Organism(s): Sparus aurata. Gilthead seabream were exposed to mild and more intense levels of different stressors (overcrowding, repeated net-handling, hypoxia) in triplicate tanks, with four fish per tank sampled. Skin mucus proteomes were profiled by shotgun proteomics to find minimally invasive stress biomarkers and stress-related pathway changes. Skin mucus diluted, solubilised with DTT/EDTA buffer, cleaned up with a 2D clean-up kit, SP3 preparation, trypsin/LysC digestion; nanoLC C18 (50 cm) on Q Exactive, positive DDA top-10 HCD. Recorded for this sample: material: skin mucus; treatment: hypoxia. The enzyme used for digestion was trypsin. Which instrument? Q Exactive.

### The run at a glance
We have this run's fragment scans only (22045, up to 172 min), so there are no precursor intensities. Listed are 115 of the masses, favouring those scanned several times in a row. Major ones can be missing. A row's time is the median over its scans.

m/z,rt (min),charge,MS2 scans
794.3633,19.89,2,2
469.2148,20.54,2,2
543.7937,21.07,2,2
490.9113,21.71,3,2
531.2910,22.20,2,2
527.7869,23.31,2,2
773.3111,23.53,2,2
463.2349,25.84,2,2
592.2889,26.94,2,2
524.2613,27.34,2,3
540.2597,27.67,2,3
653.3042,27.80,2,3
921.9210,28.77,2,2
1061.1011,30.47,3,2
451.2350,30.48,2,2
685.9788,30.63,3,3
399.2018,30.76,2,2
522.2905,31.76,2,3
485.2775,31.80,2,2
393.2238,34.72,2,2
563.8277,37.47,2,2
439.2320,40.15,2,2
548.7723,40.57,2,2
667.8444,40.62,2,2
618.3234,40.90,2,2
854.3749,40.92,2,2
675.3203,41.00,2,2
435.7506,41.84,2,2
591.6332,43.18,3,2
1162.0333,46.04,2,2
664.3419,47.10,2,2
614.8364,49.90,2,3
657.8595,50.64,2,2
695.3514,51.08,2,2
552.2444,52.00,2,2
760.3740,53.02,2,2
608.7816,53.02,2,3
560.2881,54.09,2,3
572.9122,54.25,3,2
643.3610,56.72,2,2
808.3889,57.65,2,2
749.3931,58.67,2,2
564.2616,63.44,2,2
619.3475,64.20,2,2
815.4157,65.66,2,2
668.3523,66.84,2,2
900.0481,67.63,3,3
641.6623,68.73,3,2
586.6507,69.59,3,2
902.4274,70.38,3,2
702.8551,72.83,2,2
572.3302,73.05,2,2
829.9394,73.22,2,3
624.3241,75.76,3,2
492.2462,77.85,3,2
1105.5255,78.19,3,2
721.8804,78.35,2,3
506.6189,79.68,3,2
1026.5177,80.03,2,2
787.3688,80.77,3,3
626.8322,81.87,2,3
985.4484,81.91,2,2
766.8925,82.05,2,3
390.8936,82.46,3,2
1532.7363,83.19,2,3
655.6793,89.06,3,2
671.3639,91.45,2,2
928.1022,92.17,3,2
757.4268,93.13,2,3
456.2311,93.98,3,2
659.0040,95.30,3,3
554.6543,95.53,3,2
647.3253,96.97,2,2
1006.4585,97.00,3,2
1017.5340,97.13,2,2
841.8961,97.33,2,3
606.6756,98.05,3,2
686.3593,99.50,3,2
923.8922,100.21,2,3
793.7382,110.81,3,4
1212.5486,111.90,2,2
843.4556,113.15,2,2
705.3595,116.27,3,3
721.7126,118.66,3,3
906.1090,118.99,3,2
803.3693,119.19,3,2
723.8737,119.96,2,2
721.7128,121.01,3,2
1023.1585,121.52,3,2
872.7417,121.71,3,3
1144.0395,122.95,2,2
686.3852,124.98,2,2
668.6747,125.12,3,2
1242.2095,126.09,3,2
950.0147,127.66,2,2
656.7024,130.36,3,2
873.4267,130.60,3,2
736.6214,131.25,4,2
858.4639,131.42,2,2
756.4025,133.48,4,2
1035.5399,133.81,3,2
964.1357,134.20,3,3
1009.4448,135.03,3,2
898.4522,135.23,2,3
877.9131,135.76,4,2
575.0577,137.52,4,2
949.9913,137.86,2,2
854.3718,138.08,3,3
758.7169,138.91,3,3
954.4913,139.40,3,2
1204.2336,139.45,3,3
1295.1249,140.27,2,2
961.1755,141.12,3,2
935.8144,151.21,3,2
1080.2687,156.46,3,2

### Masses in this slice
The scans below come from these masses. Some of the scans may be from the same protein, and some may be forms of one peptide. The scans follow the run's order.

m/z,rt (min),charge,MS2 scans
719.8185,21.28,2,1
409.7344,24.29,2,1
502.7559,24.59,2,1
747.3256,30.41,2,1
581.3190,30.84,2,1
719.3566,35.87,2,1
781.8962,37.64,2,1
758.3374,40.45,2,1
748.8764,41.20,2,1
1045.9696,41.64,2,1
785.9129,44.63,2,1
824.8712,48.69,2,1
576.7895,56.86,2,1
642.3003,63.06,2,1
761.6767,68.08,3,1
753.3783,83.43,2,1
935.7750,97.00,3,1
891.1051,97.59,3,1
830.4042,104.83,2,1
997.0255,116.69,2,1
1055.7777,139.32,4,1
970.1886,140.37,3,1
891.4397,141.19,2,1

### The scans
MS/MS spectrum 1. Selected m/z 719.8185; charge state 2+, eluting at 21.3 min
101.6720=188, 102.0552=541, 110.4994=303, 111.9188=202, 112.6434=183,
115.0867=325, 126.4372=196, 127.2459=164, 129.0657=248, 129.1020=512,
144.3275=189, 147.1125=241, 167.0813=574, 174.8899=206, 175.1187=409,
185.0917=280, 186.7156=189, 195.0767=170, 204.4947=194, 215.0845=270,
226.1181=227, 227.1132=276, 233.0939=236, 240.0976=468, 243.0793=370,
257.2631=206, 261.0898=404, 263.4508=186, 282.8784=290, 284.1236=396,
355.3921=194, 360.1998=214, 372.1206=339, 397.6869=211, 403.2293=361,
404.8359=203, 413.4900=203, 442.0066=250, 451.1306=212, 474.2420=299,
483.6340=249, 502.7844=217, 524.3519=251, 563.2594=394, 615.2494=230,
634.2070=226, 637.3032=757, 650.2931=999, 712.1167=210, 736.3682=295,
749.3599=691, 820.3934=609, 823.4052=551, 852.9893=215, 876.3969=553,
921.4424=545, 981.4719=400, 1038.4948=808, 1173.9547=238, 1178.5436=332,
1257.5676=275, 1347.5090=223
Peptide call: EMEQTAVSC(+57.02)GQAK
Reliability: near certain, 99%
Source protein: IkappaB kinase (IKBKB, A0A671YHB7)
Peak annotations: 102.0552 = a1+, 129.1020 = y1-H2O+, 147.1125 = y1+, 233.0939 = a2+, 243.0793 = b2-H2O+, 261.0898 = b2+, 372.1206 = b3-H2O+, 403.2293 = y4+, 563.2594 = y5+, 650.2931 = y6+, 749.3599 = y7+, 820.3934 = y8+, 921.4424 = y9+, 1178.5436 = y11+

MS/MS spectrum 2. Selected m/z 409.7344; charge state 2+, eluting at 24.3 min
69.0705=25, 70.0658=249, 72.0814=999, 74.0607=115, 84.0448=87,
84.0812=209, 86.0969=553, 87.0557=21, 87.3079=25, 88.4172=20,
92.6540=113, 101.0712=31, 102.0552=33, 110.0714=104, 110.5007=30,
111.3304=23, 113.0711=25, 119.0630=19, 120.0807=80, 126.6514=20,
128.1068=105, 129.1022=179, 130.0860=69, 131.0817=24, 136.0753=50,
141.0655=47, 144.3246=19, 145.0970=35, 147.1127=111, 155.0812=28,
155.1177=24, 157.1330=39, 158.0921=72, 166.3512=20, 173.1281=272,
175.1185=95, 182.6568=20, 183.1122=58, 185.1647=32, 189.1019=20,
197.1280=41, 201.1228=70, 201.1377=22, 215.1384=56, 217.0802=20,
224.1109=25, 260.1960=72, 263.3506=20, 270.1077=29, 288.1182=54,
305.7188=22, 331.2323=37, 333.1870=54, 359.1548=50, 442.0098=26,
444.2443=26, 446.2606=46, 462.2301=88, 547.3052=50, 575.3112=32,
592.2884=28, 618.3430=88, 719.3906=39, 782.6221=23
Peptide call: VTATDALK
Reliability: near certain, 99%
Source protein: calcium/calmodulin-dependent protein kinase (camk2d1, A0A671Y6M3)
Peak annotations: 72.0814 = Imm-V, 74.0607 = Imm-T, 84.0812 = Imm-K-NH3, 86.0969 = Imm-L/I, 129.1022 = y1-H2O+, 130.0860 = y1-NH3+, 147.1127 = y1+, 173.1281 = a2+, 183.1122 = b2-H2O+, 201.1228 = b2+, 217.0802 = int. TD, 260.1960 = y2+, 270.1077 = int. ATD-H2O, 288.1182 = int. ATD, 331.2323 = y3+, 359.1548 = int. ATDA, 446.2606 = y4+, 547.3052 = y5+, 618.3430 = y6+, 719.3906 = y7+

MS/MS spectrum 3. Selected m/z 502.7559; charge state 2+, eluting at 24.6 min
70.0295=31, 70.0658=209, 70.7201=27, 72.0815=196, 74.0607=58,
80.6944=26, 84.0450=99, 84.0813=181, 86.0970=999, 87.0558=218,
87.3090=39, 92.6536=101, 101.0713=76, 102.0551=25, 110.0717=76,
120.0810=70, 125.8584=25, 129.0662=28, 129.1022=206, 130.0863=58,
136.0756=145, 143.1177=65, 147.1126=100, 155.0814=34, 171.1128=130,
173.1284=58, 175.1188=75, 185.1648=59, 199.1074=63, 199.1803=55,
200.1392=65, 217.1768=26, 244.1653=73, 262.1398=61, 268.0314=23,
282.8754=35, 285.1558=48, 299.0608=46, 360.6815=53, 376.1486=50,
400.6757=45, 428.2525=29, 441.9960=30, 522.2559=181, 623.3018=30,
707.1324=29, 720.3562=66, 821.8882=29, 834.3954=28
Peptide call: IGNPTPYDK
Reliability: near certain, 99%
Source protein: Replication protein A subunit (RPA1, A0A671U3L2)
Peak annotations: 70.0658 = Imm-P, 74.0607 = Imm-T, 84.0813 = Imm-K-NH3, 86.0970 = Imm-L/I, 87.0558 = Imm-N, 129.1022 = y1-H2O+, 130.0863 = y1-NH3+, 136.0756 = Imm-Y, 143.1177 = a2+, 147.1126 = y1+, 171.1128 = b2+, 199.1074 = int. PT, 262.1398 = y2+, 285.1558 = b3+, 360.6815 = y6++, 376.1486 = int. PYD, 522.2559 = y4+, 623.3018 = y5+, 720.3562 = y6+, 834.3954 = y7+

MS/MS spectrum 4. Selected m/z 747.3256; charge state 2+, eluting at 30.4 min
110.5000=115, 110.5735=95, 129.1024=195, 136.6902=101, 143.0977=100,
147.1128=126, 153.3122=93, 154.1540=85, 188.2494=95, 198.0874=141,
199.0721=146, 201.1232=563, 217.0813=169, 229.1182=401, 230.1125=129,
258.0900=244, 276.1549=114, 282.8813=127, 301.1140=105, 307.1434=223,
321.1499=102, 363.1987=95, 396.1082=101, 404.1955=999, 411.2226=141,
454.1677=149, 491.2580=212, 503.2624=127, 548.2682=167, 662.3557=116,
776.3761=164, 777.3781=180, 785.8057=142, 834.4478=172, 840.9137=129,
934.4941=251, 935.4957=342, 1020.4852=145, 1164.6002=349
Peptide call: DTSEDSEQVVPC(+57.02)K
Reliability: very likely, 90%
Source protein: non-specific serine/threonine protein kinase (SLK, A0A671WEK7)
Peak annotations: 129.1024 = y1-H2O+, 147.1128 = y1+, 199.0721 = b2-H2O+, 217.0813 = b2+, 307.1434 = y2+, 404.1955 = y3+, 503.2624 = y4+

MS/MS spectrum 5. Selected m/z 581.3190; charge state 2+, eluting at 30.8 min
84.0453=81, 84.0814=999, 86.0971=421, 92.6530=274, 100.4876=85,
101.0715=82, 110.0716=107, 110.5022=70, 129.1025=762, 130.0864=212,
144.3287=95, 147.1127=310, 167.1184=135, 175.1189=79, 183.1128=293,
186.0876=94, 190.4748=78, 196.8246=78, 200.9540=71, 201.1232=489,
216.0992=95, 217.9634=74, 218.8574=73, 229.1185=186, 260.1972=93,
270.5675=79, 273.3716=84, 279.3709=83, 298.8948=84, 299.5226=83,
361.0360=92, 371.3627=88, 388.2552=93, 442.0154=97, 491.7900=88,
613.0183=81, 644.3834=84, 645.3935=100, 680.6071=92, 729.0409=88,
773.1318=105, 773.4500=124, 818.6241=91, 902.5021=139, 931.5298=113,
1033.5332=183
Peptide call: KMESALNQLK
Reliability: near certain, 99%
Source protein: Transaldolase (TALDO1, A0A671TRA6)
Peak annotations: 84.0453 = Imm-E-H2O, 84.0814 = Imm-K-NH3, 86.0971 = Imm-L/I, 101.0715 = Imm-Q, 129.1025 = y1-H2O+, 130.0864 = y1-NH3+, 147.1127 = y1+, 260.1972 = y2+, 388.2552 = y3+, 773.4500 = y7+, 902.5021 = y8+, 1033.5332 = y9+

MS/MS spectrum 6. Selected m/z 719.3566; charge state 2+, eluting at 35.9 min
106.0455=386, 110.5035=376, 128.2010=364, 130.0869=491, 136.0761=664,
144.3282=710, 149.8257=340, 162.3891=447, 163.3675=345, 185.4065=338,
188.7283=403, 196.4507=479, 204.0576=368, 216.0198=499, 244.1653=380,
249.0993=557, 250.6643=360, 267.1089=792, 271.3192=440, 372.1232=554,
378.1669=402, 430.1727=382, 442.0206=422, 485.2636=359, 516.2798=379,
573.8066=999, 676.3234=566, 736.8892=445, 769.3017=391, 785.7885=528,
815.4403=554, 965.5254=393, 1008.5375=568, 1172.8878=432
Peptide call: EHYPTGVSTVYGK
Reliability: toss-up, 60%
Alternatives: another sequence or form (toss-up, 40%)
Source protein: F-actin-capping protein subunit alpha (capza1b, A0A671UWB1), if the peptide is right
Peak annotations: 130.0869 = y1-NH3+, 136.0761 = Imm-Y, 249.0993 = b2-H2O+, 267.1089 = b2+, 430.1727 = b3+, 1008.5375 = y10+

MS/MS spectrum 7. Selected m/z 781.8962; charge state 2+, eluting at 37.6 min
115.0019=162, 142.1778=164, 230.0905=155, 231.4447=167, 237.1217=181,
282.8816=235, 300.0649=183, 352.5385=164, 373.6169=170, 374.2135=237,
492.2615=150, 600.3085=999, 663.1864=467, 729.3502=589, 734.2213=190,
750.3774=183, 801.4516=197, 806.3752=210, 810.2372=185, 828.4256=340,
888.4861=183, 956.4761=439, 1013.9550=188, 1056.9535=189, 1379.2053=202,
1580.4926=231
Peptide call: not identified

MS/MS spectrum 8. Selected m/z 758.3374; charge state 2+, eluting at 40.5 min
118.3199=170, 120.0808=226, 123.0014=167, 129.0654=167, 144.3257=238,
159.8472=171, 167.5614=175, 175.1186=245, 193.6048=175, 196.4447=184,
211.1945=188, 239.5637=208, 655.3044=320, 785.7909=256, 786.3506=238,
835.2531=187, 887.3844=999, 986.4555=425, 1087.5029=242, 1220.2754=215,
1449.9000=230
Peptide call: AGADNTVTMTSEYR
Reliability: near certain, 99%
Source protein: Si:ch73-22o12.1 (si:ch73-22o12.1, A0A671YNX1)
Peak annotations: 129.0654 = b2+, 175.1186 = y1+, 655.3044 = y5+, 786.3506 = y6+, 887.3844 = y7+, 986.4555 = y8+, 1087.5029 = y9+

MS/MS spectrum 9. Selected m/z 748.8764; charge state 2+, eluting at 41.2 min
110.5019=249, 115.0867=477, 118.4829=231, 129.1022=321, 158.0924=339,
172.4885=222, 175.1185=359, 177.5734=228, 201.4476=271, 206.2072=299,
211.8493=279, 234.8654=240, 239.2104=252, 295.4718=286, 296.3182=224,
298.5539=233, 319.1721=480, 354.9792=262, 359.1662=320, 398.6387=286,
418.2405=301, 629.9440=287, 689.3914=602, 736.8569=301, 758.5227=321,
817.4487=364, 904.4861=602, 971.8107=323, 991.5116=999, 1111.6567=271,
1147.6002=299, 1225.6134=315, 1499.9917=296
Peptide call: not identified

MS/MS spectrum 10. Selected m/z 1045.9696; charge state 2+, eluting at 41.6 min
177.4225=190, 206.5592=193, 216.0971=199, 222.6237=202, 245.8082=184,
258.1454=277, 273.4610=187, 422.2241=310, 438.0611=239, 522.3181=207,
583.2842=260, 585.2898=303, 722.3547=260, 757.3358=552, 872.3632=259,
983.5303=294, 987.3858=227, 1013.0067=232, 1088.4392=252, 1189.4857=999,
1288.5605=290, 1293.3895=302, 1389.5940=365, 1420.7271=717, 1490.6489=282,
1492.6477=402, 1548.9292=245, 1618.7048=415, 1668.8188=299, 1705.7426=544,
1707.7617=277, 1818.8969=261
Peptide call: SGIQSGATTVTTDDGDYSTSK
Reliability: near certain, 99%
Source protein: Junction plakoglobin a (JUP, A0A671TTF4)
Peak annotations: 216.0971 = int. QS, 258.1454 = b3+, 422.2241 = y4+, 583.2842 = b7-H2O+, 585.2898 = y5+, 757.3358 = y7+, 872.3632 = y8+, 987.3858 = y9+, 1088.4392 = y10+, 1189.4857 = y11+, 1288.5605 = y12+, 1389.5940 = y13+, 1490.6489 = y14+, 1618.7048 = y16+, 1705.7426 = y17+

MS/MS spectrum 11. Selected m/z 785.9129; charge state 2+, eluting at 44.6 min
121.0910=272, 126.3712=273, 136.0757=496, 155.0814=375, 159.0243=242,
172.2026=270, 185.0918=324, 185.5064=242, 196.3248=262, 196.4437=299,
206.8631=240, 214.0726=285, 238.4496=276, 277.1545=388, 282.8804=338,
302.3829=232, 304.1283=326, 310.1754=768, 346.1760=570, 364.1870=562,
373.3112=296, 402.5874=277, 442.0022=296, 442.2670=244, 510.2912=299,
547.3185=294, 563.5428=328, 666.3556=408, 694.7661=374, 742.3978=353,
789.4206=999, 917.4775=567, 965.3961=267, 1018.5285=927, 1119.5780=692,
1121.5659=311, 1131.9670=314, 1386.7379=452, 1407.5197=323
Peptide call: SPGPLTTQGGQLTASR
Reliability: very likely, 90%
Source protein: LIM domain and actin-binding protein 1-like (LOC115584052, A0A671YEX2)
Peak annotations: 185.0918 = b2+, 547.3185 = y5+, 742.3978 = y15++, 789.4206 = y8+, 917.4775 = y9+, 1018.5285 = y10+, 1119.5780 = y11+, 1386.7379 = y14+

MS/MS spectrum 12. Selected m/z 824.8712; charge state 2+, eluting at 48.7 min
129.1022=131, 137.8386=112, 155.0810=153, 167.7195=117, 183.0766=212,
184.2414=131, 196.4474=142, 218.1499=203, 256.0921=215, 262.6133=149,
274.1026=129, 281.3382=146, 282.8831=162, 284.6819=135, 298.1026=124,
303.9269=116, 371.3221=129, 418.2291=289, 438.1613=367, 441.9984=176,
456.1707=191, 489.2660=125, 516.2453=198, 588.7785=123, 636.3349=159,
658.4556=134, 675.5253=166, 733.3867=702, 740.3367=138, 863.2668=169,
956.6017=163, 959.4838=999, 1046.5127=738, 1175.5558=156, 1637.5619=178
Peptide call: EADGTESPEPFAAEAK
Reliability: near certain, 99%
Source protein: Staphylococcal nuclease domain-containing protein (SND1, A0A671Z3A8)
Peak annotations: 129.1022 = y1-H2O+, 183.0766 = b2-H2O+, 218.1499 = y2+, 256.0921 = int. DGT-H2O, 274.1026 = int. DGT, 298.1026 = b3-H2O+, 418.2291 = y4+, 456.1707 = b5-H2O+, 489.2660 = y5+, 516.2453 = int. PFAAE, 636.3349 = y6+, 733.3867 = y7+, 959.4838 = y9+, 1046.5127 = y10+, 1175.5558 = y11+

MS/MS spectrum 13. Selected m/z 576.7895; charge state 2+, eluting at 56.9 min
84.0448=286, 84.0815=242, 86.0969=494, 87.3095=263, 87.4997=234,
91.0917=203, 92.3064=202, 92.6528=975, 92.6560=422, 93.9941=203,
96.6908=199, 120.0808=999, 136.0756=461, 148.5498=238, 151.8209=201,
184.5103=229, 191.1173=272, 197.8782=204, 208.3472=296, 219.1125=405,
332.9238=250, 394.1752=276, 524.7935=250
Peptide call: FAALENISC(+57.02)K
Reliability: toss-up, 60%
Alternatives: another sequence or form (toss-up, 40%)
Source protein: Nuclear protein localization protein 4 homolog (NPLOC4, A0A671XHQ0), if the peptide is right
Peak annotations: 84.0448 = Imm-E-H2O, 84.0815 = Imm-K-NH3, 86.0969 = Imm-L/I, 120.0808 = Imm-F, 191.1173 = a2+, 219.1125 = b2+, 394.1752 = y3+

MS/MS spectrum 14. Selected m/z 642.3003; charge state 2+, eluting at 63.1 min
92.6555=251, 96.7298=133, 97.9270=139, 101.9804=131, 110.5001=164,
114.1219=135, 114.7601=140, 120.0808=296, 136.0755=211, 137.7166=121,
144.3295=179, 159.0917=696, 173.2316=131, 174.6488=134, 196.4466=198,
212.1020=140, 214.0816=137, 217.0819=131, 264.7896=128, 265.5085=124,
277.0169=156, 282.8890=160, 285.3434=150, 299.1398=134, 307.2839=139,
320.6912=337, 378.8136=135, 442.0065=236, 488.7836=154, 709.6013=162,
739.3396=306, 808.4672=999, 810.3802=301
Peptide call: SGSELAC(+57.02)FDAVK
Reliability: toss-up, 60%
Alternatives: another sequence or form (toss-up, 40%)
Source protein: Malate dehydrogenase (MDH1, A0A671TZV7), if the peptide is right
Peak annotations: 120.0808 = Imm-F, 214.0816 = b3-H2O+, 739.3396 = y6+, 810.3802 = y7+

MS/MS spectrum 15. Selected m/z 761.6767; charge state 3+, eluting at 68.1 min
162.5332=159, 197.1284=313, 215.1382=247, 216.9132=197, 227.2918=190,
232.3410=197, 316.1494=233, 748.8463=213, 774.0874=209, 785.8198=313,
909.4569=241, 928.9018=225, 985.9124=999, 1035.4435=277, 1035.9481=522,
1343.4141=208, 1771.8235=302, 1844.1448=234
Peptide call: NPSSEPSSLTSSPC(+57.02)GSPSPNHR with an M+1 precursor
Reliability: toss-up, 60%
Alternatives: another sequence or form (toss-up, 40%)
Source protein: Phosphoinositide phospholipase C (PLCE1, A0A671WQ53), if the peptide is right
Peak annotations: 748.8463 = y14++, 1035.9481 = y20++

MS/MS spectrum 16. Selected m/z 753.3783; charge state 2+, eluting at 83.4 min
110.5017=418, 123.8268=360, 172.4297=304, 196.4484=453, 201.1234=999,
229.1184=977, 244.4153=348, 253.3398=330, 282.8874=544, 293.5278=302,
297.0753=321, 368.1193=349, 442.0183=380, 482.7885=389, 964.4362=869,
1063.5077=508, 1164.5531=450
Peptide call: VELTVSC(+57.02)DNLLDK
Reliability: very likely, 90%
Source protein: Copine-3 (CPNE3, A0A671Z1F3)
Peak annotations: 201.1234 = a2+, 229.1184 = b2+, 964.4362 = y8+, 1063.5077 = y9+, 1164.5531 = y10+

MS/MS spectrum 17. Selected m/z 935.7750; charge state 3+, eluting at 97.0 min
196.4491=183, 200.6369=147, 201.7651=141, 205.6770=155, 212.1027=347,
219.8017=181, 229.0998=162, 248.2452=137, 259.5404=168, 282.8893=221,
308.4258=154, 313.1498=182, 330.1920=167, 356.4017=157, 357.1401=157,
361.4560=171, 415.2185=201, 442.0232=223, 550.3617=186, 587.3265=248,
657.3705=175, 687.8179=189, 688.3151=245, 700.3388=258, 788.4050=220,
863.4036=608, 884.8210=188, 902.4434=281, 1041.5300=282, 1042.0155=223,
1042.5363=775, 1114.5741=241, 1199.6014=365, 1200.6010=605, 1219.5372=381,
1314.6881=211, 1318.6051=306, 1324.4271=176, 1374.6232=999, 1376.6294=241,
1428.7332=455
Peptide call: ITFNSHYPGSDVLPNTC(+57.02)NMSIQGPR
Reliability: very likely, 90%
Source protein: Selenocysteine lyase (SCLY, A0A671W1B2)
Peak annotations: 313.1498 = int. PNT, 357.1401 = int. PGSD, 415.2185 = int. SDVL, 657.3705 = y6+, 687.8179 = y12++, 688.3151 = y12++ iso1, 700.3388 = b6+, 788.4050 = y7+, 863.4036 = b7+, 902.4434 = y8+, 1219.5372 = b11+, 1318.6051 = b12+, 1374.6232 = y12+

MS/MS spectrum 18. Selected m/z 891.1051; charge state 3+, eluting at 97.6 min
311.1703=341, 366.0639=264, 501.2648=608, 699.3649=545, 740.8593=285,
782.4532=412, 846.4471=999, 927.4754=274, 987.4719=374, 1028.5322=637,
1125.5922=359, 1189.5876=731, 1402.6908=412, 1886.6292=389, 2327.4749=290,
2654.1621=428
Peptide call: RPDLSEEGKFDGWQVLDPTPQEK
Reliability: toss-up, 60%
Alternatives: another sequence or form (toss-up, 40%)
Source protein: Protein-glutamine gamma-glutamyltransferase 2 (A0A671URP0), if the peptide is right
Peak annotations: 501.2648 = y4+, 699.3649 = y6+, 927.4754 = y8+, 987.4719 = y17++, 1189.5876 = b21-H2O++

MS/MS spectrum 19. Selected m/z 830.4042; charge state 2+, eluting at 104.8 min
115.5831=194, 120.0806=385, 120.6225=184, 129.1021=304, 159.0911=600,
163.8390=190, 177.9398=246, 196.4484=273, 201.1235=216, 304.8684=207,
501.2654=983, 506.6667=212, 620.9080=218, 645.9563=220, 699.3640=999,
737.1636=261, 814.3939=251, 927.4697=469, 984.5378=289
Peptide call: FDGWQVLDPTPQEK
Reliability: very likely, 90%
Source protein: Protein-glutamine gamma-glutamyltransferase 2 (A0A671URP0)
Peak annotations: 120.0806 = Imm-F, 129.1021 = y1-H2O+, 159.0911 = Imm-W, 501.2654 = y4+, 699.3640 = y6+, 814.3939 = y7+, 927.4697 = y8+

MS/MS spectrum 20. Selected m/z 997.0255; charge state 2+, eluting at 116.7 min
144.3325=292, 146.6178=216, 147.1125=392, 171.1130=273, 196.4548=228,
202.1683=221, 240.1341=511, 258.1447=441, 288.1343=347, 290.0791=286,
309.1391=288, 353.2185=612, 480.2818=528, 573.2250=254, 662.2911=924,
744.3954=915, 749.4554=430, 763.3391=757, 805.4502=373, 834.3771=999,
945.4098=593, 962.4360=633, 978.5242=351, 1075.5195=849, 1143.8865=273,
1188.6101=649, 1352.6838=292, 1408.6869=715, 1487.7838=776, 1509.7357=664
Peptide call: AVSILTGYLIQATGPNSC(+57.02)K
Reliability: near certain, 99%
Source protein: START domain-containing protein 10 (stard14, A0A671UNT3)
Peak annotations: 147.1125 = y1+, 171.1130 = b2+, 240.1341 = b3-H2O+, 258.1447 = b3+, 353.2185 = b4-H2O+, 662.2911 = y6+, 763.3391 = y7+, 805.4502 = b8+, 834.3771 = y8+, 945.4098 = y9-NH3+, 962.4360 = y9+, 1075.5195 = y10+, 1188.6101 = y11+, 1408.6869 = y13+, 1509.7357 = y14+

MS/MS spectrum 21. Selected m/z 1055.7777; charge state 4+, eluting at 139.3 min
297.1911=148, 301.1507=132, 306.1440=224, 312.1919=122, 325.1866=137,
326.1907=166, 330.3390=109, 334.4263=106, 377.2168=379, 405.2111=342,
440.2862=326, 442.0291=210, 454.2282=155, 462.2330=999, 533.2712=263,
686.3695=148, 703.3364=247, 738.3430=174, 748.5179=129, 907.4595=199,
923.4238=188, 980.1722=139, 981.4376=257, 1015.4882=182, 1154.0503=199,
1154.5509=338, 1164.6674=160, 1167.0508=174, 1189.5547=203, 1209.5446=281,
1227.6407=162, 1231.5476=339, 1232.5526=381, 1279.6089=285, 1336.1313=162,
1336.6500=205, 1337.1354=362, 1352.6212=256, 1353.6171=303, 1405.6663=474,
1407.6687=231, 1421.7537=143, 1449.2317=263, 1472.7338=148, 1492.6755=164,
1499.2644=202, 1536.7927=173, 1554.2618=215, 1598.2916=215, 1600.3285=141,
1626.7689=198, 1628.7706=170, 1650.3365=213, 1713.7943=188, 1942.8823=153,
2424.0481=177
Peptide call: none found

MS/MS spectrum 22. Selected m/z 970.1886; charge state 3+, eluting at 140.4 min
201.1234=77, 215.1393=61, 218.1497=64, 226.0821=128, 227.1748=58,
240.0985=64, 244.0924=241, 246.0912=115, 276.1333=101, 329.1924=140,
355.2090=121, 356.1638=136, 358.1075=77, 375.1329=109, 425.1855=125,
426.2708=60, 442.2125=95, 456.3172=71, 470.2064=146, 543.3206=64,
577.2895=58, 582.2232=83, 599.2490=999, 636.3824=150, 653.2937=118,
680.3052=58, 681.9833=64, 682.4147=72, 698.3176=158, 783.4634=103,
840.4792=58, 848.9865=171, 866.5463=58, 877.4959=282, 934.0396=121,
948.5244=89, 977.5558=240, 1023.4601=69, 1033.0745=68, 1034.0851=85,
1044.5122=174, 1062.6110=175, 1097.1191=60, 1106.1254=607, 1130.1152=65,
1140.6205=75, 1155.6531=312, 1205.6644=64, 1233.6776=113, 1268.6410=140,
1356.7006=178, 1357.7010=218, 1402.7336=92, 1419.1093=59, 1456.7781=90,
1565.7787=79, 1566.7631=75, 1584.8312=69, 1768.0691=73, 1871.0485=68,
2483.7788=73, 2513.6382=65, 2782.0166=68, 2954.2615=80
Peptide call: (-17.03)-QLMNEVSGLSLGPPRLPVIQC(+57.02)PLAHAK
Reliability: near certain, 99%
Source protein: N-acetylneuraminate lyase (npl, A0A671X4G8)
Peak annotations: 201.1234 = y2-NH3+, 218.1497 = y2+, 226.0821 = int. NE-H2O, 244.0924 = int. NE, 246.0912 = int. MN, 355.2090 = y3+, 356.1638 = b3+, 375.1329 = int. MNE, 442.2125 = a4+, 470.2064 = b4+, 582.2232 = b5-NH3+, 599.2490 = b5+, 636.3824 = y6+, 680.3052 = b6-H2O+, 698.3176 = b6+, 840.4792 = y15-NH3++, 848.9865 = y15++, 877.4959 = y16++, 934.0396 = y17++, 977.5558 = y18++, 1062.6110 = y20++, 1097.1191 = y21-H2O++, 1106.1254 = y21++, 1155.6531 = y22++, 1233.6776 = y11+

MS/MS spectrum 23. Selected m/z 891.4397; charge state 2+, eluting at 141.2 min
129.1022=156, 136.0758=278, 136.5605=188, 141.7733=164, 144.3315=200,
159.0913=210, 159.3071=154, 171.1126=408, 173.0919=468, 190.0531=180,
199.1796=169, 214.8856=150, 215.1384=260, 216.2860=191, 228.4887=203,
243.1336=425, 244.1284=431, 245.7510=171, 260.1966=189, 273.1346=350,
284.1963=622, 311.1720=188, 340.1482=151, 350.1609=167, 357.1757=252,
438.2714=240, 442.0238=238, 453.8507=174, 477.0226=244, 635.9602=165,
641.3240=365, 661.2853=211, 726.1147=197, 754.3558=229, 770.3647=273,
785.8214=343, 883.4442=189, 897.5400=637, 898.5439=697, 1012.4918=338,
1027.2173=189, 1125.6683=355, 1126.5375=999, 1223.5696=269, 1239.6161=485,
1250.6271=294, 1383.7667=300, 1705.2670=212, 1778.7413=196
Peptide call: LENWLNELETYTTR
Reliability: near certain, 99%
Source protein: small monomeric GTPase (RAB18, A0A671V167)
Peak annotations: 136.0758 = Imm-Y, 159.0913 = Imm-W, 215.1384 = a2+, 243.1336 = b2+, 340.1482 = b3-NH3+, 357.1757 = b3+, 641.3240 = y5+, 770.3647 = y6+, 883.4442 = y7+, 1126.5375 = y9+, 1239.6161 = y10+

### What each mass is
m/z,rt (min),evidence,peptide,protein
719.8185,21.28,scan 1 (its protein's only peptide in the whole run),EMEQTAVSC(+57.02)GQAK,IKBKB (rests on one peptide)
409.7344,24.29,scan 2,VTATDALK,camk2d1
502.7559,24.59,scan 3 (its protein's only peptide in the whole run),IGNPTPYDK,RPA1 (rests on one peptide)
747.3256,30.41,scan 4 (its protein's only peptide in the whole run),DTSEDSEQVVPC(+57.02)K,SLK (rests on one peptide)
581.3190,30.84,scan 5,KMESALNQLK,TALDO1
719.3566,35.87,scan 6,EHYPTGVSTVYGK (uncertain),"capza1b, if the peptide is right"
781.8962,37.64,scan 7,not assigned,-
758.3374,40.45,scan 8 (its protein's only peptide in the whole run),AGADNTVTMTSEYR,si:ch73-22o12.1 (rests on one peptide)
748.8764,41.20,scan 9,not assigned,-
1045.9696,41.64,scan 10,SGIQSGATTVTTDDGDYSTSK,JUP
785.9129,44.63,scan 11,SPGPLTTQGGQLTASR,LIM domain and actin-binding protein 1-like (A0A671YEX2)
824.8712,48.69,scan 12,EADGTESPEPFAAEAK,SND1
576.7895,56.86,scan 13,FAALENISC(+57.02)K (uncertain),"NPLOC4, if the peptide is right"
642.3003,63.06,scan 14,SGSELAC(+57.02)FDAVK (uncertain),"MDH1, if the peptide is right"
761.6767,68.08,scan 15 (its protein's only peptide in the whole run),NPSSEPSSLTSSPC(+57.02)GSPSPNHR with an M+1 precursor (uncertain),"PLCE1, if the peptide is right (rests on one peptide)"
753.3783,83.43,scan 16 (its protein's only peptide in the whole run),VELTVSC(+57.02)DNLLDK,CPNE3 (rests on one peptide)
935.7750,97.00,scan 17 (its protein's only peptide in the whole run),ITFNSHYPGSDVLPNTC(+57.02)NMSIQGPR,SCLY (rests on one peptide)
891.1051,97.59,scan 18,RPDLSEEGKFDGWQVLDPTPQEK (uncertain),"Protein-glutamine gamma-glutamyltransferase 2 (A0A671URP0), if the peptide is right"
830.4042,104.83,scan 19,FDGWQVLDPTPQEK,Protein-glutamine gamma-glutamyltransferase 2 (A0A671URP0)
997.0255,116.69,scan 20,AVSILTGYLIQATGPNSC(+57.02)K,stard14
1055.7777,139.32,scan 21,not assigned,-
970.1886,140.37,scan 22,(-17.03)-QLMNEVSGLSLGPPRLPVIQC(+57.02)PLAHAK,npl
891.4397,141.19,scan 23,LENWLNELETYTTR,RAB18